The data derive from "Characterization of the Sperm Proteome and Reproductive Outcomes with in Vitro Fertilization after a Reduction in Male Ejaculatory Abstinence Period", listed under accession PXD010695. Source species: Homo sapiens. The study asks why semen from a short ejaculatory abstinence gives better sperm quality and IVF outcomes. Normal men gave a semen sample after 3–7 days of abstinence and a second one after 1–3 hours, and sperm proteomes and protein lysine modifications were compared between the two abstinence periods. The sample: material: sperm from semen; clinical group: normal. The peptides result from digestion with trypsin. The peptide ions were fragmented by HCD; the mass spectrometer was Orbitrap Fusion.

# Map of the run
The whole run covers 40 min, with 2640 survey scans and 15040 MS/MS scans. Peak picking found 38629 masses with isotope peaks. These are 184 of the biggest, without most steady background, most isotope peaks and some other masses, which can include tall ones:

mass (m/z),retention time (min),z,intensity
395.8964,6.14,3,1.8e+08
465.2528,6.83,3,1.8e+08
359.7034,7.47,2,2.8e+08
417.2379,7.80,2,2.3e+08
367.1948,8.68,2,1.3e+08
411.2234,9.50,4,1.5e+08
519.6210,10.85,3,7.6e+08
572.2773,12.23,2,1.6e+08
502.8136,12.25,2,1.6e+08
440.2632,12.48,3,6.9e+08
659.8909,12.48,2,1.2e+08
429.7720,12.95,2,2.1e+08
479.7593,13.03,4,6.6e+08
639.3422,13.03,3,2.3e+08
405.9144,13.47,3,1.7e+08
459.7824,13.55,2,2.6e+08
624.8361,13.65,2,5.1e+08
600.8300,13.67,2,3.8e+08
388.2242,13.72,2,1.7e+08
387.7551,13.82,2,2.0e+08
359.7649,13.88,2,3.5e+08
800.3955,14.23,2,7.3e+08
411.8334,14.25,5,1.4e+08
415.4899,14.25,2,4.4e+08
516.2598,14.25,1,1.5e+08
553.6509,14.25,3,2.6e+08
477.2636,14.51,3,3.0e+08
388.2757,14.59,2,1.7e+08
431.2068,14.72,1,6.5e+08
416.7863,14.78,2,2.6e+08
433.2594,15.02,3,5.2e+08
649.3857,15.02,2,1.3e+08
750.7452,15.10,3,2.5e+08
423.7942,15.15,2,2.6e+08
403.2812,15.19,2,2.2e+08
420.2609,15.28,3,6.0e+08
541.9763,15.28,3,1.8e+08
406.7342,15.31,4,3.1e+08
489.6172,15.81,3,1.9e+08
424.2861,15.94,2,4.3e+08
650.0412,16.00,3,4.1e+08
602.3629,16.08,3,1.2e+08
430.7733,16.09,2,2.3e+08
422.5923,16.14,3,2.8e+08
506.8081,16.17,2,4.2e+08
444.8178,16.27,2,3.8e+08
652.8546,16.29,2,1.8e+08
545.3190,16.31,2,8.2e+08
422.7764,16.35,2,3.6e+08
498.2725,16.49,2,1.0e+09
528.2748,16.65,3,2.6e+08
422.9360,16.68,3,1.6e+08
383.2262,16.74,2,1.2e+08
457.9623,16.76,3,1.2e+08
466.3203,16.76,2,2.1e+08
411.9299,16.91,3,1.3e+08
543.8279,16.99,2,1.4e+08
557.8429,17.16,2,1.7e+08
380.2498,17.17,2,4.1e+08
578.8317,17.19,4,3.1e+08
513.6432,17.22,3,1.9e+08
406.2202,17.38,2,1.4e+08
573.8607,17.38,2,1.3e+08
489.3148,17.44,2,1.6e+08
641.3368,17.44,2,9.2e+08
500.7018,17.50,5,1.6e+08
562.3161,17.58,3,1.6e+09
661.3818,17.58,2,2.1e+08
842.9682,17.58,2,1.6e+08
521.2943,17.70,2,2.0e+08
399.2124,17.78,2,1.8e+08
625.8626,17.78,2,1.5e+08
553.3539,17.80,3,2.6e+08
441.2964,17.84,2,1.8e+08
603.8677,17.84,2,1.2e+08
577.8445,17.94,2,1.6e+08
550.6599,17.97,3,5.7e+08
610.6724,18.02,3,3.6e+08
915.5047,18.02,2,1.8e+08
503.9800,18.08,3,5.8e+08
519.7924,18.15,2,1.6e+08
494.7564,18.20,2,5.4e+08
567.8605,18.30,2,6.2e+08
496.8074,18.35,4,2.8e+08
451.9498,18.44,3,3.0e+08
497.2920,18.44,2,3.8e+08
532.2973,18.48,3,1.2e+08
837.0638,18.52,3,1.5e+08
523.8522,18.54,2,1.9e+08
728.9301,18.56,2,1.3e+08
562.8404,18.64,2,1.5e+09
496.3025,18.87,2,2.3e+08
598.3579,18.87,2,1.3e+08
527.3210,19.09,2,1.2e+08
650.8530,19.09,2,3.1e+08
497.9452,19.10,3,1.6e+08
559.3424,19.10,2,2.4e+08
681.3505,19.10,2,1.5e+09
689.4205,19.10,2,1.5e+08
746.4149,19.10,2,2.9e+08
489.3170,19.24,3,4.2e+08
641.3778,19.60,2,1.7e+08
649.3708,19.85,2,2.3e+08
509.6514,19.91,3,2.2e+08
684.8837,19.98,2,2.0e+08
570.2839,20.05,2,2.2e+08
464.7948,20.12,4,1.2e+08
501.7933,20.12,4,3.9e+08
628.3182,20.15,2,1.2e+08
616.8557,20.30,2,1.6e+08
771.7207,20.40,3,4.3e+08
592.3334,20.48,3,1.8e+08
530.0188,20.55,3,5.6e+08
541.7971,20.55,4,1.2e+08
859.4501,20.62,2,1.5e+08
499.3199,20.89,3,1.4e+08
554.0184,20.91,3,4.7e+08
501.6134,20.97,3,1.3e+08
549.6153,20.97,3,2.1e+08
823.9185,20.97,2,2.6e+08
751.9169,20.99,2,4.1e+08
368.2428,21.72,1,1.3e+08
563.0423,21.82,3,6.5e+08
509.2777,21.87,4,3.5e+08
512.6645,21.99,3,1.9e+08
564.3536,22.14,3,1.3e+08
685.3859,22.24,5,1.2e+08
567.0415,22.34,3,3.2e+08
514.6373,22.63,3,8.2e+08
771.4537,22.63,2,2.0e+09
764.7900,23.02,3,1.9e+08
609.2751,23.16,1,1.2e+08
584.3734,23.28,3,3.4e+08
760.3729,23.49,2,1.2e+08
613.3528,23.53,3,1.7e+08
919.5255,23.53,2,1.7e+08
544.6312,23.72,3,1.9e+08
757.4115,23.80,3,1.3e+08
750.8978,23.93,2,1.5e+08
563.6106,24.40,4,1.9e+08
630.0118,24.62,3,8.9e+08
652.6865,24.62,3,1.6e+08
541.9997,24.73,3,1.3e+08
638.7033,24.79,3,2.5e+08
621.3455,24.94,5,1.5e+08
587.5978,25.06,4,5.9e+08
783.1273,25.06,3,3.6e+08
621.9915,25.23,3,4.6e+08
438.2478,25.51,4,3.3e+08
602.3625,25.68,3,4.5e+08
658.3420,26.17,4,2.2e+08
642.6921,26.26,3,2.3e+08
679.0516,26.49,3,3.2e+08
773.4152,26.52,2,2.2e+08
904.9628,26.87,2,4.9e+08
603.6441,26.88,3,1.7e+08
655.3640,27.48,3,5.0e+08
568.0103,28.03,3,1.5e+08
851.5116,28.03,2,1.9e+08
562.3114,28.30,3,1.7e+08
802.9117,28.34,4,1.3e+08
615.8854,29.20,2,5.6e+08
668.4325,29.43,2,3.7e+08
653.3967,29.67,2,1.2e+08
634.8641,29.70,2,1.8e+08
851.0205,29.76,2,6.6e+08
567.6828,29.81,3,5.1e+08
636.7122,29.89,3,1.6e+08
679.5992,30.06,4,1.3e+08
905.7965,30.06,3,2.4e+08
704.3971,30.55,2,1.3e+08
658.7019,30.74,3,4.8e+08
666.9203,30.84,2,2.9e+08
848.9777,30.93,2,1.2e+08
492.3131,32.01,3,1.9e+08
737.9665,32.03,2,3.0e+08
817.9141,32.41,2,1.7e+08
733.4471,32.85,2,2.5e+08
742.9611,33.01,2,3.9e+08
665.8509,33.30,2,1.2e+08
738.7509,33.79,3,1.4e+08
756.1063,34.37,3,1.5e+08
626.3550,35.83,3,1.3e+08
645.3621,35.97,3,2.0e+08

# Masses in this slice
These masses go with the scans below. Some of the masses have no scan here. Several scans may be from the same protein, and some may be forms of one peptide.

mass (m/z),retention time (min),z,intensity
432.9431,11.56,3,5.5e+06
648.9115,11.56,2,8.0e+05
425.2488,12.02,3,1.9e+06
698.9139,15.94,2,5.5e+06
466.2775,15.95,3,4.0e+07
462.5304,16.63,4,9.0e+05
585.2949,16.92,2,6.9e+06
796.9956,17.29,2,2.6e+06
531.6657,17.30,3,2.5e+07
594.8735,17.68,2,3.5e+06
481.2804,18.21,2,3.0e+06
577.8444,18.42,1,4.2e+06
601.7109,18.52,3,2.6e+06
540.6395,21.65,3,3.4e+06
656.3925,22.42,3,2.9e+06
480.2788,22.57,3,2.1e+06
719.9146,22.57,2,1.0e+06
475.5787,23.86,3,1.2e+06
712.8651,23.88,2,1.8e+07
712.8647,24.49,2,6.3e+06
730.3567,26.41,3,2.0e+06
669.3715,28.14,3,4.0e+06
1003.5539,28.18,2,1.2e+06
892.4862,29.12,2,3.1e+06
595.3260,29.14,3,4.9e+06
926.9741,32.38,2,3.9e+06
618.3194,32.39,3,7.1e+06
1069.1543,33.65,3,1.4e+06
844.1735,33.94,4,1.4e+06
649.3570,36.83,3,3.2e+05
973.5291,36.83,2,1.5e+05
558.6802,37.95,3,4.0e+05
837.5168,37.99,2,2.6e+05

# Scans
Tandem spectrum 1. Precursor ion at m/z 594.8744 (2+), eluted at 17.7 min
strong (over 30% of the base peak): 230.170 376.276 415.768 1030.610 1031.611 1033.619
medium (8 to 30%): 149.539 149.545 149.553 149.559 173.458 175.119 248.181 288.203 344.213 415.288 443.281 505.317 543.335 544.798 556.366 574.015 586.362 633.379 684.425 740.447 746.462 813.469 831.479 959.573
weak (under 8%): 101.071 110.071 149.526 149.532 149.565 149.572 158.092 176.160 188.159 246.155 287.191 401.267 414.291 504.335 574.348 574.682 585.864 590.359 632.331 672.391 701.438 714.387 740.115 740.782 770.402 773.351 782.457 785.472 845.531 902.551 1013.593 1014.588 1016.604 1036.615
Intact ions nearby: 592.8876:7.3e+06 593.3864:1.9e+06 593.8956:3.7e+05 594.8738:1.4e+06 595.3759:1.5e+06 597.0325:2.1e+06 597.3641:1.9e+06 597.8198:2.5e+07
Ions assigned:
101.071,Imm-Q
230.170,tag ion
287.191,b1
344.213,b2
376.276,y1
415.288,a3
443.281,b3
505.317,y2
556.366,b4
585.864,p-18^2+
586.362,p-17^2+
633.379,y3
684.425,b5
746.462,y4
785.472,a6
813.469,b6
845.531,y5
902.551,y6
First choice: [TMT6plex]-GGVLQEK[TMT6plex] - high, 99%
Protein: Maestro heat-like repeat-containing protein family member 1 (MROH1, Q8NDA8)

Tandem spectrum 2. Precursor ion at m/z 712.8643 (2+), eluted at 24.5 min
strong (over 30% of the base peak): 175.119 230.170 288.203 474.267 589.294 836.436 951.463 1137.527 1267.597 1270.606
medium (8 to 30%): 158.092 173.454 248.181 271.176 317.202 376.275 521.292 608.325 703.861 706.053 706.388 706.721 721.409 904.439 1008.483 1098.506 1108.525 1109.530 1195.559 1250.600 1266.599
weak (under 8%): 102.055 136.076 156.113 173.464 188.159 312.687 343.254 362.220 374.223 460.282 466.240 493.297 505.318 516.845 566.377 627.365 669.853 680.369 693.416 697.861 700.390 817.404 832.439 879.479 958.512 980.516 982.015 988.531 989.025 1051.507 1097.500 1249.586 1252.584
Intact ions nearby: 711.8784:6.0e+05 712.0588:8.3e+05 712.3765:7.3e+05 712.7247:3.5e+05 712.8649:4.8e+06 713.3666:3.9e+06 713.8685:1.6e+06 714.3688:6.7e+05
Ions assigned:
102.055,Imm-E
158.092,y1-17
175.119,y1
230.170,tag ion
271.176,y2-17
288.203,y2
317.202,b1
374.223,b2
474.267,y4
493.297,a3
521.292,b3
589.294,y5
608.325,b4
693.416,a5
703.861,p-18^2+
721.409,b5
817.404,y7
836.436,b6
904.439,y8
951.463,b7
1008.483,b8
1051.507,y9
1108.525,y10
1109.530,a9
1137.527,b9
1250.600,b10
First choice: [TMT6plex]-SGFSLDN[Deamidated]GELR - high, 99%
Protein: NSFL1 cofactor p47 (NSFL1C, Q9UNZ2)

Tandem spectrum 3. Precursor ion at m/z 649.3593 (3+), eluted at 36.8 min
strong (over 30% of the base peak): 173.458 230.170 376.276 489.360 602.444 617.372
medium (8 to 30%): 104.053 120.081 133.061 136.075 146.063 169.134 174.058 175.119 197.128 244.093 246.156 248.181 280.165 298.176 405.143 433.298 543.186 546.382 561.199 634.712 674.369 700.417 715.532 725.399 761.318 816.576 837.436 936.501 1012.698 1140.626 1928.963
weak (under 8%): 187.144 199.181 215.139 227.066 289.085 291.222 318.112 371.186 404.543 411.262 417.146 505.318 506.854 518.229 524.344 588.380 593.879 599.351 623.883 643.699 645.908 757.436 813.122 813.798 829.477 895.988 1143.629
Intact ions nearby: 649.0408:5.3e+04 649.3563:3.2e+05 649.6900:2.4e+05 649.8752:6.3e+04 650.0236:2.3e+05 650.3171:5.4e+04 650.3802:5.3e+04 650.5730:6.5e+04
Ions assigned:
104.053,Imm-M
146.063,a1
174.058,b1
230.170,tag ion
280.165,int. PVT-18
289.085,b2
298.176,int. PVT
318.112,int. GME
376.276,y1
405.143,int. SGME
411.262,int. IPVT
417.146,b3
489.360,y2
506.854,y7^2+
524.344,int. PVTLI
543.186,b5-18
561.199,b5
602.444,y3
715.532,y4
816.576,y5
1012.698,y7
First choice: [Acetyl]-MDQSGMEIPVTLIIK[TMT6plex] - high, 99%
Protein: Homocysteine-responsive endoplasmic reticulum-resident ubiquitin-like domain member 2 protein (HERPUD2, Q9BSE4)

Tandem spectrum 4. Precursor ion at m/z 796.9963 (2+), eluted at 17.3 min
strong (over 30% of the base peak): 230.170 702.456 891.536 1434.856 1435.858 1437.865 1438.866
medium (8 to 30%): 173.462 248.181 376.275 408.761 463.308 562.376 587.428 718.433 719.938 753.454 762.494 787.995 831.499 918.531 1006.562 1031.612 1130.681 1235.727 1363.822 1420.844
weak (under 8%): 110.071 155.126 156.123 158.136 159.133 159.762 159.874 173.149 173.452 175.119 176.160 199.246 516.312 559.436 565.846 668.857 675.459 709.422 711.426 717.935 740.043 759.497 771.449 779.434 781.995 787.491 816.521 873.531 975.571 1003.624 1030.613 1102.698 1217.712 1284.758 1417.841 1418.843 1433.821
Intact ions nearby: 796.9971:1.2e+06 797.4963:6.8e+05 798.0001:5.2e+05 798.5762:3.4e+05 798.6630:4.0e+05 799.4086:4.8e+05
Ions assigned:
230.170,tag ion
376.275,y1
463.308,y2
516.312,b5^2+
559.436,a1
562.376,y3
565.846,b6^2+
587.428,b1
675.459,y4
702.456,b2
762.494,y5
787.995,p-18^2+
831.499,b3
873.531,y6-18
891.536,y6
918.531,b4
1003.624,a5
1006.562,y7
1031.612,b5
1130.681,b6
1217.712,b7
First choice: [TMT6plex]-K[TMT6plex]DESLVSK[TMT6plex] - high, 99%
Protein: Nucleoporin NUP35 (NUP35, Q8NFH5)

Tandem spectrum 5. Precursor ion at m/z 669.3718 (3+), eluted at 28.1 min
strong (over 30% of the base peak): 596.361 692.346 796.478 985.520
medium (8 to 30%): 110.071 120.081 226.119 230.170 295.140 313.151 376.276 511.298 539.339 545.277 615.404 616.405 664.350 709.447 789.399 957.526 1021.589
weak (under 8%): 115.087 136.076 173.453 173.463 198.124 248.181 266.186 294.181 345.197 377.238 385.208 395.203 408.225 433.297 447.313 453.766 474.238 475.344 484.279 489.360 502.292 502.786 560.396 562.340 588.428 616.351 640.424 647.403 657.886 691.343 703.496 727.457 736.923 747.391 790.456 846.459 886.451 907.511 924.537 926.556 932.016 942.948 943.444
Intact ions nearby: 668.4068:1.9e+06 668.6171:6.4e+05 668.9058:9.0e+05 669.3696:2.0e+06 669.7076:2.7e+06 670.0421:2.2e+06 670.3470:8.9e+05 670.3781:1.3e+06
Ions assigned:
120.081,Imm-F
136.076,Imm-Y
198.124,int. PQ-28
226.119,int. PQ
230.170,tag ion
294.181,int. PPV
295.140,int. PQS-18
313.151,int. PQS
345.197,b1
376.276,y1
453.766,y6-18^2+
474.238,b2
502.292,y7-18^2+
502.786,y7-17^2+
511.298,y7^2+
539.339,y2
545.277,b3
596.361,y3
657.886,y10^2+
664.350,a4
692.346,b4
709.447,y4
789.399,b5
796.478,y5
886.451,b6
907.511,y6-17
924.537,y6
957.526,a7
985.520,b7
1021.589,y7
First choice: [TMT6plex]-DEAFPPVPQSLGYK[TMT6plex] - high, 99%
Protein: Calpain-1 catalytic subunit (CAPN1, P07384)
Likely interfering peptide: [TMT6plex]-DASLMVTNDGATILK[TMT6plex]/3 at m/z 669.71, with y2 489.360, b4 616.351, y4 703.496, b5 747.391, b6 846.459

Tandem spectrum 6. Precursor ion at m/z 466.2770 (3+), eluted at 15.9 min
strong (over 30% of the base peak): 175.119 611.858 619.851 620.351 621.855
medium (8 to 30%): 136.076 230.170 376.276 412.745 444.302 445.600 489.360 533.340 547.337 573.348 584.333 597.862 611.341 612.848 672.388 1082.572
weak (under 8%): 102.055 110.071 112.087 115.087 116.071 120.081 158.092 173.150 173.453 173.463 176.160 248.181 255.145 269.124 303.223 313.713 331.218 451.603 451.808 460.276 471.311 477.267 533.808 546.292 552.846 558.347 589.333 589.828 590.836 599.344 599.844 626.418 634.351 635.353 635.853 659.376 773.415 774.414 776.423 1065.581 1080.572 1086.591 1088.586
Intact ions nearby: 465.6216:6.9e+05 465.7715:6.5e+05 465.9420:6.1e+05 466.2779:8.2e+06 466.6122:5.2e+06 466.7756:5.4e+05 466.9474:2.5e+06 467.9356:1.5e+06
Ions assigned:
102.055,Imm-E
112.087,Imm-R-17
136.076,Imm-Y
158.092,y1-17
175.119,y1
230.170,tag ion
303.223,a1
331.218,b1
412.745,y4^2+
444.302,b2
460.276,p-18^3+
477.267,y5^2+
533.808,y6^2+
547.337,b5^2+
573.348,b3
611.858,b6^2+
First choice: [TMT6plex]-TLEK[TMT6plex]YER - fairly high, 95%
Protein: Eukaryotic peptide chain release factor GTP-binding subunit ERF3A (GSPT1, P15170) (or a close relative)

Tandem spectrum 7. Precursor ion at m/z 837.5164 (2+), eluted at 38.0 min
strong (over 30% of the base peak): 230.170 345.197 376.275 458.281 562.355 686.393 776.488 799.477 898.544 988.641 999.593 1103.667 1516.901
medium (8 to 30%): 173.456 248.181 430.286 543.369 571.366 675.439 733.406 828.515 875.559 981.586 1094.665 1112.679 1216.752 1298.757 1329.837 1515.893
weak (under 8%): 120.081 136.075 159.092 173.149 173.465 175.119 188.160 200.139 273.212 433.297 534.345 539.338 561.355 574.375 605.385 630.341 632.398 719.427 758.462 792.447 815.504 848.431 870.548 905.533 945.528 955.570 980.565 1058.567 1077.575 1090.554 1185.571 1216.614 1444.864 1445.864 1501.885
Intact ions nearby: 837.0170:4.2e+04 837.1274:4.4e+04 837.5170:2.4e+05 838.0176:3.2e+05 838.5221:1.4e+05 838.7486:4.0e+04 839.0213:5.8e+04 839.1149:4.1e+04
Ions assigned:
159.092,Imm-W
230.170,tag ion
345.197,b1
376.275,y1
430.286,a2
458.281,b2
543.369,a3
562.355,y2
571.366,b3
675.439,y3
686.393,b4
776.488,y4
799.477,b5
828.515,p-18^2+
870.548,a6
875.559,y5
898.544,b6
981.586,b7-18
988.641,y6
999.593,b7
1094.665,b8-18
1103.667,y7
1112.679,b8
1216.752,y8
1298.757,b9
1329.837,y9
First choice: [TMT6plex]-DLIDLVTLWK[TMT6plex] - high, 99%
Protein: F-box only protein 44 (FBXO44, Q9H4M3)

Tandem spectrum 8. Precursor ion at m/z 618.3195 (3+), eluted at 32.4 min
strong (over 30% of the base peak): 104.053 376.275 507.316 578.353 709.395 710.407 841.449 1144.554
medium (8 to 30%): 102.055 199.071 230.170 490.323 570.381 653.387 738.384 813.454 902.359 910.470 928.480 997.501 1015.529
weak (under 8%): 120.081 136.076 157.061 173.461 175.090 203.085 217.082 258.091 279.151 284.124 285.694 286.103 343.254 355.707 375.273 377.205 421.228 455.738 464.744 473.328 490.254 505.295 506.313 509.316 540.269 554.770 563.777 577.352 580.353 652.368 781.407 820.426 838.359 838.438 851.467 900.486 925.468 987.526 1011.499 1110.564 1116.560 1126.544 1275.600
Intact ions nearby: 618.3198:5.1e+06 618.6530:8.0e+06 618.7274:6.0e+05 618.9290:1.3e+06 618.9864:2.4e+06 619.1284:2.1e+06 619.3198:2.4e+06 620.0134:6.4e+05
Ions assigned:
102.055,Imm-E
104.053,Imm-M
120.081,Imm-F
136.076,Imm-Y
175.090,int. MA-28
199.071,int. SE-18
203.085,int. MA
217.082,int. SE
230.170,tag ion
343.254,b1
376.275,y1
490.323,b2
507.316,y2
578.353,y3
653.387,b3
709.395,y4
710.407,b4
813.454,a5
820.426,y5-18
838.438,y5
841.449,b5
900.486,a6
910.470,b6-18
925.468,y6
928.480,b6
997.501,b7-18
1116.560,a8
1126.544,b8-18
1144.554,b8
1275.600,b9
First choice: [TMT6plex]-LFYGMSSEMAMK[TMT6plex] - high, 99%
Protein: GMP reductase 2 (GMPR2, Q9P2T1)

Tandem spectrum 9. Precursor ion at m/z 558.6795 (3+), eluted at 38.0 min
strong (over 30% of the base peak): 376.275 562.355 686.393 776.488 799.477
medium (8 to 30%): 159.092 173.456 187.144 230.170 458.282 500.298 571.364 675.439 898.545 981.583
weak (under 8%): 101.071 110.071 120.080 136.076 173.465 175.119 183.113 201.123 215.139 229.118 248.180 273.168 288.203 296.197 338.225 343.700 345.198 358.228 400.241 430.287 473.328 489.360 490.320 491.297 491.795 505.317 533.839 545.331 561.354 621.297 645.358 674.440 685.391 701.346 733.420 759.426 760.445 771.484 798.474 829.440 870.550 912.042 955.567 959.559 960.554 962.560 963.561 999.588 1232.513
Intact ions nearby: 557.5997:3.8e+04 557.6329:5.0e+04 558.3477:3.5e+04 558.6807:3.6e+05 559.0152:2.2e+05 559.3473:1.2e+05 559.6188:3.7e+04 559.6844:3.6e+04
Same neutral mass as scan 7, at another charge and at about the same time. Recurring here: scan 7's b4, b5, b6, b7, y1, y2, y3 and y4.
Ions assigned:
159.092,Imm-W
183.113,int. VT-18
187.144,int. TL-28
201.123,int. VT
215.139,int. TL
229.118,int. ID
230.170,tag ion
273.168,y2-17^2+
338.225,y3^2+
345.198,b1
376.275,y1
430.287,a2
458.282,b2
545.331,y2-17
562.355,y2
571.364,b3
675.439,y3
686.393,b4
771.484,a5
776.488,y4
799.477,b5
870.550,a6
898.545,b6
981.583,b7-18
999.588,b7
First choice: [TMT6plex]-DLIDLVTLWK[TMT6plex] - high, 99%
Protein: F-box only protein 44 (FBXO44, Q9H4M3)

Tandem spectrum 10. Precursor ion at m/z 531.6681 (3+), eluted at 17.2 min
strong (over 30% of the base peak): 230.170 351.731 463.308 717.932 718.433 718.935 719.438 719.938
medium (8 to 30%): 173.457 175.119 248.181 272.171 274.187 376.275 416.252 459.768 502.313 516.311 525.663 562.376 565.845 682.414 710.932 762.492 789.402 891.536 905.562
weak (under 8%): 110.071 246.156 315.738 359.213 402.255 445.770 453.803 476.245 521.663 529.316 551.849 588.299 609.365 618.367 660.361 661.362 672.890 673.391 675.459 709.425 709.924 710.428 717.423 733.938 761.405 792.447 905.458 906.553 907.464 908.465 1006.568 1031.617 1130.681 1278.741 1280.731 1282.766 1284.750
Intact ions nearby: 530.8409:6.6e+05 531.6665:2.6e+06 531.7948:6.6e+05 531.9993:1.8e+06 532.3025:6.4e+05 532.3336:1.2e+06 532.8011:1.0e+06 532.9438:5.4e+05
Same neutral mass as scan 4, at another charge and at about the same time. The peaks in common include that scan's b6^2+, y1, y2, y3, y4, y5, y6 and y7.
Ions assigned:
230.170,tag ion
351.731,b2^2+
376.275,y1
416.252,b3^2+
459.768,b4^2+
463.308,y2
516.311,b5^2+
525.663,p-18^3+
562.376,y3
565.845,b6^2+
609.365,b7^2+
675.459,y4
762.492,y5
891.536,y6
1006.568,y7
1031.617,b5
1130.681,b6
First choice: [TMT6plex]-K[TMT6plex]DESLVSK[TMT6plex] - high, 99%
Protein: Nucleoporin NUP35 (NUP35, Q8NFH5)

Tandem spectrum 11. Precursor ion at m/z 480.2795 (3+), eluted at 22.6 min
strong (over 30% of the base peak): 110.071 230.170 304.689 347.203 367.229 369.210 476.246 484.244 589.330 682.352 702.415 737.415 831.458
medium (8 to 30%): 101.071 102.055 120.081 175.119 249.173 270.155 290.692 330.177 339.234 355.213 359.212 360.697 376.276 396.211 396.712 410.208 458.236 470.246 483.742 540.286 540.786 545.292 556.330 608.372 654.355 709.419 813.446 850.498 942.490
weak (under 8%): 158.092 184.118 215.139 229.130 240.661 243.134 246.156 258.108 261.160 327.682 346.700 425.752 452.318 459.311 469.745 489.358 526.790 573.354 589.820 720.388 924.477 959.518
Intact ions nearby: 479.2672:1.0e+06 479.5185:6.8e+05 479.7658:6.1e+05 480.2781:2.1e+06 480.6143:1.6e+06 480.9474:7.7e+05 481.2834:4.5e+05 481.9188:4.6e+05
Ions assigned:
101.071,Imm-Q
102.055,Imm-E
110.071,Imm-H
158.092,y1-17
175.119,y1
184.118,b1^2+
215.139,int. EL-28
229.130,y2-17
230.170,tag ion
240.661,b2^2+
243.134,int. EL
246.156,y2
258.108,int. QE
304.689,b3^2+
330.177,y3-17
339.234,a1
347.203,y3
360.697,b4-17^2+
367.229,b1
369.210,b4^2+
425.752,b5^2+
452.318,a2
458.236,y4-18
476.246,y4
589.330,y5
608.372,b3
702.415,y6
709.419,a4
720.388,b4-17
737.415,b4
813.446,y7-18
831.458,y7
850.498,b5
942.490,y8-17
959.518,y8
First choice: [TMT6plex]-HLQELLETAR - high, 99%
Protein: Maestro heat-like repeat-containing protein family member 1 (MROH1, Q8NDA8)

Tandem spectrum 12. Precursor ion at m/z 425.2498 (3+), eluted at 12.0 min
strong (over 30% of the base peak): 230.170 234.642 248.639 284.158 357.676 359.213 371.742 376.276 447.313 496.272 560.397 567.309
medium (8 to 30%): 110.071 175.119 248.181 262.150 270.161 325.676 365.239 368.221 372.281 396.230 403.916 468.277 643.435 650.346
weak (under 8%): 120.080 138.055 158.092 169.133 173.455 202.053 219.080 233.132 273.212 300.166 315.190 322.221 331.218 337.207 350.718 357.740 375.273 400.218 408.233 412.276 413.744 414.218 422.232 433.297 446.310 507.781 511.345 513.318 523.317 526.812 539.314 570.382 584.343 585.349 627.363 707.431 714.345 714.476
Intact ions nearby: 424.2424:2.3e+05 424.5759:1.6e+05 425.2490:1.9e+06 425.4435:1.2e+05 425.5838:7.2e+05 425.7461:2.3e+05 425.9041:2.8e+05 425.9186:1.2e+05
Ions assigned:
110.071,Imm-H
219.080,int. AM[Oxidation]
230.170,tag ion
248.639,b2^2+
284.158,b3^2+
331.218,a1
357.676,b4^2+
359.213,b1
376.276,y1
403.916,p-64^3+
414.218,b5^2+
447.313,y2
468.277,a2
496.272,b2
539.314,a3
560.397,y3
567.309,b3
643.435,y4-64
650.346,b4-64
707.431,y4
714.345,b4
714.476,y5-64
First choice: [TMT6plex]-EHAM[Oxidation]LAK[TMT6plex] - high, 99%
Protein: Eukaryotic peptide chain release factor GTP-binding subunit ERF3A (GSPT1, P15170) (or a close relative)

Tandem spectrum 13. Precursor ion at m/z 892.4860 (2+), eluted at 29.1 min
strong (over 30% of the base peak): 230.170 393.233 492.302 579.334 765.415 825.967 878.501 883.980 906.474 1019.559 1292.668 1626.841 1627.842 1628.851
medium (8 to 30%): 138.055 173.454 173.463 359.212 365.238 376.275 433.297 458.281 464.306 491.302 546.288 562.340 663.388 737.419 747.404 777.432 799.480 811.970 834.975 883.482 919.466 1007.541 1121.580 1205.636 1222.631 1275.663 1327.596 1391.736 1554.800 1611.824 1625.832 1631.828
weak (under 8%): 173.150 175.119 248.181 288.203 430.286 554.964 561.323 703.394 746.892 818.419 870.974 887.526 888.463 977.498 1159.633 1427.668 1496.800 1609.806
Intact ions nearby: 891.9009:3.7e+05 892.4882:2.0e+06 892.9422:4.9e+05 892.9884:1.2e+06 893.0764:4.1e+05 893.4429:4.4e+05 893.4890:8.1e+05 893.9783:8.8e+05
Ions assigned:
230.170,tag ion
365.238,a1
393.233,b1
464.306,a2
491.302,y2
492.302,b2
561.323,b3-18
562.340,y3
579.334,b3
663.388,y4
737.419,a4
747.404,b4-18
765.415,b4
777.432,y5
825.967,b10^2+
878.501,b5
883.482,p-18^2+
883.980,p-17^2+
888.463,y6-18
906.474,y6
1007.541,b6
1019.559,y7
1121.580,b7
1205.636,y8
1222.631,b8
1275.663,b9-18
1292.668,y9
1391.736,y10
First choice: [TMT6plex]-YVSWIENTAK[TMT6plex]D - high, 99%
Protein: Probable inactive serine protease 37 (PRSS37, A4D1T9)

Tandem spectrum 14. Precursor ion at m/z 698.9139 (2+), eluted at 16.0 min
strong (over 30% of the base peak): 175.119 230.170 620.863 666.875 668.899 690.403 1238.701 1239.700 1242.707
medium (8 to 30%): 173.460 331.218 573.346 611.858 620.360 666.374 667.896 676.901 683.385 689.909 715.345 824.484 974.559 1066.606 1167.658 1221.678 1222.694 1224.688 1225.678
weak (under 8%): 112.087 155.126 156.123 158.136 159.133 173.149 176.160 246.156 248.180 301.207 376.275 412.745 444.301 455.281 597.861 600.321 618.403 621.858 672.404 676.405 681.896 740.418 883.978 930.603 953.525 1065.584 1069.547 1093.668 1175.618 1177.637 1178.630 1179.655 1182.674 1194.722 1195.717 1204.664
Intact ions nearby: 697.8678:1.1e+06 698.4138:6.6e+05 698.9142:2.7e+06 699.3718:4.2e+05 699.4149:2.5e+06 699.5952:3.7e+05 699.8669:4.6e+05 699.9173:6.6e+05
The same neutral mass as scan 6, at another charge and at about the same time. Recurring here: that scan's b1, b2, b3, b6^2+, y1 and y4^2+.
Ions assigned:
112.087,Imm-R-17
175.119,y1
230.170,tag ion
331.218,b1
412.745,y4^2+
444.301,b2
573.346,b3
611.858,b6^2+
689.909,p-18^2+
690.403,p-17^2+
824.484,y4
930.603,b4
953.525,y5
1066.606,y6
1093.668,b5
First choice: [TMT6plex]-TLEK[TMT6plex]YER - high, 99%
Protein: Eukaryotic peptide chain release factor GTP-binding subunit ERF3A (GSPT1, P15170) (or a close relative)

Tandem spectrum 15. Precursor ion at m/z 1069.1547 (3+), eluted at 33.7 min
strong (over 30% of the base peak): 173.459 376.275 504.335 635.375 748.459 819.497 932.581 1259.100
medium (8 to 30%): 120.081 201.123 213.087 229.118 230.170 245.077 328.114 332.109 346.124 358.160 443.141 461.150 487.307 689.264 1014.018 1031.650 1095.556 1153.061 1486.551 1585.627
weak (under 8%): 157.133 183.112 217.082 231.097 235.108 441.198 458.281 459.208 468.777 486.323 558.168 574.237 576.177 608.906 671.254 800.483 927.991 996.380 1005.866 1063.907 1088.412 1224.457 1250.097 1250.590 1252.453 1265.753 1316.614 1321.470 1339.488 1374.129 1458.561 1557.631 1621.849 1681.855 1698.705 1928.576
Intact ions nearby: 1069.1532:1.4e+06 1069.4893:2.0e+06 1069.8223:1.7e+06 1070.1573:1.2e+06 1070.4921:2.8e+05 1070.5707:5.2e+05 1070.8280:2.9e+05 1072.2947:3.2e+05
Ions assigned:
120.081,Imm-F
201.123,a2
213.087,int. DP
217.082,int. TD
229.118,b2
230.170,tag ion
231.097,int. ET
235.108,int. SF
245.077,int. DE
328.114,int. DDP
332.109,int. TDD
346.124,int. DET
358.160,b3
376.275,y1
441.198,b4-18
443.141,int. DDPD
458.281,y6-17^2+
459.208,b4
461.150,int. DETD
486.323,y2-18
487.307,y2-17
504.335,y2
574.237,b5
635.375,y3
671.254,b6-18
689.264,b6
748.459,y4
819.497,y5
927.991,y14^2+
932.581,y6
1005.866,b18-17^2+
1014.018,y16^2+
1031.650,y7
1095.556,y17^2+
1153.061,y18^2+
1250.097,y20-18^2+
1250.590,y20-17^2+
1259.100,y20^2+
1265.753,y9
1316.614,y21^2+
1374.129,y22^2+
1681.855,y13-17
First choice: LDETDDPDDYGDRESGC[Carbamidomethyl]SFVLALMQK[TMT6plex] - high, 99%
Protein: Calpain-1 catalytic subunit (CAPN1, P07384)

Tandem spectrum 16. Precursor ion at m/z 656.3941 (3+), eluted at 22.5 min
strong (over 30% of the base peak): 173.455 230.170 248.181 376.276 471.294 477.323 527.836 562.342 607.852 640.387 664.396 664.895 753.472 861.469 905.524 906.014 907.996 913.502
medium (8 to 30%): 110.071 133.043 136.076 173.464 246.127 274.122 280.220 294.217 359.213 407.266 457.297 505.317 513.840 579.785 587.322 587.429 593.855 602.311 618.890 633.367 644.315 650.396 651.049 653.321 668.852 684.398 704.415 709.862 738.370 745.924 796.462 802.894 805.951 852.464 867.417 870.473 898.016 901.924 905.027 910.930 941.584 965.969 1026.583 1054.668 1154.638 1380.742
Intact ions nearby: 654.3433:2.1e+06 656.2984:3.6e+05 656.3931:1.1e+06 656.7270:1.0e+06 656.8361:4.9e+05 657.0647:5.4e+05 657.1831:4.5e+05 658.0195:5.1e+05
Ions assigned:
133.043,Imm-C(cam)
136.076,Imm-Y
230.170,tag ion
246.127,int. IC[Carbamidomethyl]-28
274.122,int. IC[Carbamidomethyl]
294.217,b1^2+
376.276,y1
407.266,b3^2+
471.294,b5^2+
477.323,y2
527.836,b6^2+
587.429,b1
607.852,b7^2+
640.387,y3
664.396,b8^2+
664.895,b8^2+ isotope
745.924,b9^2+
753.472,y4
913.502,y5
941.584,b5
1026.583,y6
1054.668,b6
1154.638,y8
1380.742,y10
First choice: [TMT6plex]-K[TMT6plex]PEGAIC[Carbamidomethyl]LYTK[TMT6plex] - high, 99%
Protein: Phospholipid-transporting ATPase IK (ATP8B3, O60423)

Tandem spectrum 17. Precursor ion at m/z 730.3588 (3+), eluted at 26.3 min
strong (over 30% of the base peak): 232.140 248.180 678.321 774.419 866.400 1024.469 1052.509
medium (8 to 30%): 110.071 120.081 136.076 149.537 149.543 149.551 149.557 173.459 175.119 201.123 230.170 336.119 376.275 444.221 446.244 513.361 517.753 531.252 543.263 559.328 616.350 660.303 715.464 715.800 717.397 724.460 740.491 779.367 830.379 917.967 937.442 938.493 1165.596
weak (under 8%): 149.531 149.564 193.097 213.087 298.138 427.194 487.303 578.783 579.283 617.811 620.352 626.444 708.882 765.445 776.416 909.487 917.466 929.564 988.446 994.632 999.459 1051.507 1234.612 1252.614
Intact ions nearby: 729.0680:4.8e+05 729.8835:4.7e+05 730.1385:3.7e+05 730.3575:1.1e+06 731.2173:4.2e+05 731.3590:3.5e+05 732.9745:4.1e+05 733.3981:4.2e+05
Ions assigned: none made
First choice: not identified

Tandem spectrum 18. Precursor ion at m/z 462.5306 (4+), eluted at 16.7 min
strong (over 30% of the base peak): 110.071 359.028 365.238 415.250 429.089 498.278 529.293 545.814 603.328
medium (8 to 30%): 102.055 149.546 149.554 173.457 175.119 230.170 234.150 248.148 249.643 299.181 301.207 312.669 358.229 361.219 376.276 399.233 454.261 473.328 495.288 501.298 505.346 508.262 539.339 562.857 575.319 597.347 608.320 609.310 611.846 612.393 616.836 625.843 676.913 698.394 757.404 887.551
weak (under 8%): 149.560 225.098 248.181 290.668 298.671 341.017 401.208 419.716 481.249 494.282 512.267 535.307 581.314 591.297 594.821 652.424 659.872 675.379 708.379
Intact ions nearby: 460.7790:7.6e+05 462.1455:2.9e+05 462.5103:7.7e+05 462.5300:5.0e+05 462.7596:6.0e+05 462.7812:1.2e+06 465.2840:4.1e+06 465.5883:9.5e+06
Ions assigned:
102.055,Imm-E
110.071,Imm-H
230.170,tag ion
248.148,b2^2+
312.669,b3^2+
358.229,b1
376.276,y1
399.233,b6^3+
419.716,b5^2+
495.288,b2
505.346,y4^2+
539.339,y2
562.857,y5^2+
612.393,y6^2+
652.424,y3
676.913,y7^2+
First choice: [TMT6plex]-QHEVDK[TMT6plex]LYK[TMT6plex] - high, 99%
Protein: Vacuolar protein sorting-associated protein 33B (VPS33B, Q9H267)

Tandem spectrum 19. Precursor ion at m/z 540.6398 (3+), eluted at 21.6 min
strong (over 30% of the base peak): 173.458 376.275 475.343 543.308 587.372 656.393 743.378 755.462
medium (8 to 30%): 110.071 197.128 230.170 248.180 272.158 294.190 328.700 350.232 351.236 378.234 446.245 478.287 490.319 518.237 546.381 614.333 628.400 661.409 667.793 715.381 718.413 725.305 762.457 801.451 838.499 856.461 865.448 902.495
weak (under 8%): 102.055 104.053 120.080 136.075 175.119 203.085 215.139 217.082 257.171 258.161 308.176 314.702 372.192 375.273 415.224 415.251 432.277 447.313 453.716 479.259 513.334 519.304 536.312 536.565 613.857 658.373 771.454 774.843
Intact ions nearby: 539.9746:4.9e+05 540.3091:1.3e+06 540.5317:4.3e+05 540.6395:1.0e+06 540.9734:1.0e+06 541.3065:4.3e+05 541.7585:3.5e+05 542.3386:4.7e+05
Ions assigned:
104.053,Imm-M
230.170,tag ion
294.190,y3^2+
376.275,y1
415.251,b2
490.319,y2
519.304,p-64^3+
543.308,b3
587.372,y3
628.400,a4
656.393,b4
718.413,y4
755.462,b5
801.451,y5-64
838.499,b6-64
865.448,y5
902.495,b6
First choice: [TMT6plex]-GQQLVM[Oxidation]MPNK[TMT6plex] - high, 99%
Protein: Eukaryotic peptide chain release factor GTP-binding subunit ERF3A (GSPT1, P15170) (or a close relative)

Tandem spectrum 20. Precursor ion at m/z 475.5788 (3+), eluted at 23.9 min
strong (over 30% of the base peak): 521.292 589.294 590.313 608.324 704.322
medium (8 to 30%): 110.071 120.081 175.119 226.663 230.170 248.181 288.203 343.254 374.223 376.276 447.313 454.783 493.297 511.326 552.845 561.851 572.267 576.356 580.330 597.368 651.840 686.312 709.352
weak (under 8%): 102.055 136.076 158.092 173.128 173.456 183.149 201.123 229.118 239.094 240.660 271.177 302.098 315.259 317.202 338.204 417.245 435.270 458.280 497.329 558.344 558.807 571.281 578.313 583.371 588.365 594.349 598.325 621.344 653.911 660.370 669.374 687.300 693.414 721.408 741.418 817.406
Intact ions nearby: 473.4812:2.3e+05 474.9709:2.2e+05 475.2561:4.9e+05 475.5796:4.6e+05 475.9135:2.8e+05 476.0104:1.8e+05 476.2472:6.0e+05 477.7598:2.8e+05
The same neutral mass as scan 2, in a different charge state. The peaks in common include scan 2's b2, b3, b4, b5, y1, y2, y5 and y7.
Ions assigned:
102.055,Imm-E
120.081,Imm-F
158.092,y1-17
173.128,int. SL-28
175.119,y1
201.123,int. SL
229.118,int. LD
230.170,tag ion
271.177,y2-17
288.203,y2
302.098,int. N[Deamidated]GE
317.202,b1
374.223,b2
417.245,y3
493.297,a3
521.292,b3
571.281,y5-18
572.267,y5-17
580.330,a4
589.294,y5
590.313,b4-18
608.324,b4
686.312,y6-18
687.300,y6-17
693.414,a5
704.322,y6
721.408,b5
817.406,y7
First choice: [TMT6plex]-SGFSLDN[Deamidated]GELR - fairly high, 90%
Protein: NSFL1 cofactor p47 (NSFL1C, Q9UNZ2)

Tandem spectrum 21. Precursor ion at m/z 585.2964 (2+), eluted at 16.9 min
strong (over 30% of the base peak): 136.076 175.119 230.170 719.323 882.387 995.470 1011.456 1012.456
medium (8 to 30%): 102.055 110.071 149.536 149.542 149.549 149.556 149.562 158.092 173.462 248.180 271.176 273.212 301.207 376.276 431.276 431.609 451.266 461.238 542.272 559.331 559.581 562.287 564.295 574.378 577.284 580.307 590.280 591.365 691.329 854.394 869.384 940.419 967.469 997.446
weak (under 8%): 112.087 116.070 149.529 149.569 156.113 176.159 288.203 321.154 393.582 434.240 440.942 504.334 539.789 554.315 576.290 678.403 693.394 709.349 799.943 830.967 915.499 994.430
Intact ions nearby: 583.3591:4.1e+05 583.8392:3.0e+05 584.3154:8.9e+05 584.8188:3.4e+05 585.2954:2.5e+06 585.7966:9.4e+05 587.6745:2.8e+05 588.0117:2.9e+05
Ions assigned:
102.055,Imm-E
112.087,Imm-R-17
136.076,Imm-Y
158.092,y1-17
175.119,y1
230.170,tag ion
271.176,y2-17
273.212,a1
288.203,y2
301.207,b1
434.240,y3-17
451.266,y3
461.238,b2
562.287,a3
576.290,p-18^2+
580.307,y4
590.280,b3
691.329,a4
709.349,y5
719.323,b4
854.394,a5
869.384,y6
882.387,b5
967.469,a6
995.470,b6
First choice: [TMT6plex]-AC[Carbamidomethyl]EEYLR - high, 99%
Protein: Maestro heat-like repeat-containing protein family member 1 (MROH1, Q8NDA8)

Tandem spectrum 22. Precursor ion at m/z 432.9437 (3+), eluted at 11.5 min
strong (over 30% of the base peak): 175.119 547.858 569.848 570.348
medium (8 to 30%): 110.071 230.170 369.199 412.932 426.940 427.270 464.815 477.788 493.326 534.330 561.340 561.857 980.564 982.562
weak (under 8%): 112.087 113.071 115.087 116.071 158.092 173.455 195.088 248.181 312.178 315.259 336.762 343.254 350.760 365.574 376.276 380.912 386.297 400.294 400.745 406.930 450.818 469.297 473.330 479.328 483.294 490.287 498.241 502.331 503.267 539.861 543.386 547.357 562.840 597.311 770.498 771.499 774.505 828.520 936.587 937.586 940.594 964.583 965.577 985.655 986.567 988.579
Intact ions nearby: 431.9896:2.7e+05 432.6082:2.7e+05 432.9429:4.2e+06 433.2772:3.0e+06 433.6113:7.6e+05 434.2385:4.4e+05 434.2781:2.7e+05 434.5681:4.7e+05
Ions assigned:
110.071,Imm-H
112.087,Imm-R-17
158.092,y1-17
175.119,y1
230.170,tag ion
312.178,y2
315.259,a1
343.254,b1
350.760,b2^2+
369.199,y3
400.294,b3^2+
426.940,p-18^3+
427.270,p-17^3+
464.815,b4^2+
477.788,y6^2+
493.326,b5^2+
498.241,y4
561.857,b6^2+
597.311,y5
First choice: [TMT6plex]-LK[TMT6plex]VEGHR - high, 99%
Protein: Aminoacylase-1 (ACY1, Q03154)

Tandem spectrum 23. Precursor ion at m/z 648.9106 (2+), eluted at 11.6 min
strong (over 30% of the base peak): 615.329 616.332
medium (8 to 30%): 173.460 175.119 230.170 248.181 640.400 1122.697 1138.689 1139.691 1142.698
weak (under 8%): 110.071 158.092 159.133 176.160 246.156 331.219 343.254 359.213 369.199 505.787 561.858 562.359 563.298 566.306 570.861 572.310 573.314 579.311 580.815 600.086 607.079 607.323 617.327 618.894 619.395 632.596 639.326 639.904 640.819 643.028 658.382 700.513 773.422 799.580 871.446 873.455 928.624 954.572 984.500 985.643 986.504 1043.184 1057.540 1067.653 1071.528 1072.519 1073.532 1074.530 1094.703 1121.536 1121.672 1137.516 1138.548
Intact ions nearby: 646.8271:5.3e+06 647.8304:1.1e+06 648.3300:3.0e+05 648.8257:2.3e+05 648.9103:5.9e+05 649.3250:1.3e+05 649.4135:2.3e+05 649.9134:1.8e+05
Same neutral mass as scan 22, in a different charge state and at about the same time. Recurring here: scan 22's b1, b6^2+, y1 and y3.
Ions assigned:
110.071,Imm-H
158.092,y1-17
175.119,y1
230.170,tag ion
343.254,b1
369.199,y3
561.858,b6^2+
562.359,b6^2+ isotope
639.904,p-18^2+
640.400,p-17^2+
700.513,b2
799.580,b3
928.624,b4
954.572,y6
985.643,b5
1094.703,a6
1122.697,b6
First choice: [TMT6plex]-LK[TMT6plex]VEGHR - high, 99%
Protein: Aminoacylase-1 (ACY1, Q03154)

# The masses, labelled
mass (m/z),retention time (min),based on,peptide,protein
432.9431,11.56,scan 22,[TMT6plex]-LK[TMT6plex]VEGHR,ACY1
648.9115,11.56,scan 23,[TMT6plex]-LK[TMT6plex]VEGHR,ACY1
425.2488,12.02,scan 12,[TMT6plex]-EHAM[Oxidation]LAK[TMT6plex],GSPT1 (or a close relative)
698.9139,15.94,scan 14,[TMT6plex]-TLEK[TMT6plex]YER,GSPT1 (or a close relative)
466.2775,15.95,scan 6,[TMT6plex]-TLEK[TMT6plex]YER,GSPT1 (or a close relative)
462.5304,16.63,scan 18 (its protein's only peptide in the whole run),[TMT6plex]-QHEVDK[TMT6plex]LYK[TMT6plex],VPS33B (rests on one peptide)
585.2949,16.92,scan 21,[TMT6plex]-AC[Carbamidomethyl]EEYLR,MROH1
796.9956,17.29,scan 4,[TMT6plex]-K[TMT6plex]DESLVSK[TMT6plex],NUP35
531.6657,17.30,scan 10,[TMT6plex]-K[TMT6plex]DESLVSK[TMT6plex],NUP35
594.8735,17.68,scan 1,[TMT6plex]-GGVLQEK[TMT6plex],MROH1
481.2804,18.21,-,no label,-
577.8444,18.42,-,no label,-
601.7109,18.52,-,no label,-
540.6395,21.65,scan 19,[TMT6plex]-GQQLVM[Oxidation]MPNK[TMT6plex],GSPT1 (or a close relative)
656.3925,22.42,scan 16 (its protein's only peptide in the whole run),[TMT6plex]-K[TMT6plex]PEGAIC[Carbamidomethyl]LYTK[TMT6plex],ATP8B3 (rests on one peptide)
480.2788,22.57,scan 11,[TMT6plex]-HLQELLETAR,MROH1
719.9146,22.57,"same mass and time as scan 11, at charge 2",[TMT6plex]-HLQELLETAR,MROH1
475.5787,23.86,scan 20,[TMT6plex]-SGFSLDN[Deamidated]GELR,NSFL1C
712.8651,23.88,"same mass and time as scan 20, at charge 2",[TMT6plex]-SGFSLDN[Deamidated]GELR,NSFL1C
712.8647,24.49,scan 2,[TMT6plex]-SGFSLDN[Deamidated]GELR,NSFL1C
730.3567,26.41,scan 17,no label,-
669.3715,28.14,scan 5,[TMT6plex]-DEAFPPVPQSLGYK[TMT6plex],CAPN1
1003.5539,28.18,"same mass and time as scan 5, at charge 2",[TMT6plex]-DEAFPPVPQSLGYK[TMT6plex],CAPN1
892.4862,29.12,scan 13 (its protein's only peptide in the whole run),[TMT6plex]-YVSWIENTAK[TMT6plex]D,PRSS37 (rests on one peptide)
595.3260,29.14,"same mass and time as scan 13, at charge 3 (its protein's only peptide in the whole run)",[TMT6plex]-YVSWIENTAK[TMT6plex]D,PRSS37 (rests on one peptide)
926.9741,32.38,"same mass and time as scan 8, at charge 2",[TMT6plex]-LFYGMSSEMAMK[TMT6plex],GMPR2
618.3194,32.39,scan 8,[TMT6plex]-LFYGMSSEMAMK[TMT6plex],GMPR2
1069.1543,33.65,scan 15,LDETDDPDDYGDRESGC[Carbamidomethyl]SFVLALMQK[TMT6plex],CAPN1
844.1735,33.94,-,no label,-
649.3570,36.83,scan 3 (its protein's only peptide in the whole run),[Acetyl]-MDQSGMEIPVTLIIK[TMT6plex],HERPUD2 (rests on one peptide)
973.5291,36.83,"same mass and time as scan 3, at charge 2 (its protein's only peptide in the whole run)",[Acetyl]-MDQSGMEIPVTLIIK[TMT6plex],HERPUD2 (rests on one peptide)
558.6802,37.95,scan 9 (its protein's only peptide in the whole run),[TMT6plex]-DLIDLVTLWK[TMT6plex],FBXO44 (rests on one peptide)
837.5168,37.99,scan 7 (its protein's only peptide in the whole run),[TMT6plex]-DLIDLVTLWK[TMT6plex],FBXO44 (rests on one peptide)

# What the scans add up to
- Scans 1, 11 and 21: 3 peptides of Maestro heat-like repeat-containing protein family member 1 (MROH1, Q8NDA8). These scans cover residues 46-52, 668-677 and 1085-1091 of its 1641 residues.
- Scans 5 and 15: 2 peptides of Calpain-1 catalytic subunit (CAPN1, P07384). These scans cover residues 58-71 and 401-426 of its 714 residues.
- Scans 6, 12, 14 and 19: 3 peptides of Eukaryotic peptide chain release factor GTP-binding subunit ERF3A (GSPT1, P15170). These scans cover residues 105-111, 202-208 and 329-338 of its 499 residues. Each could also come from a close relative.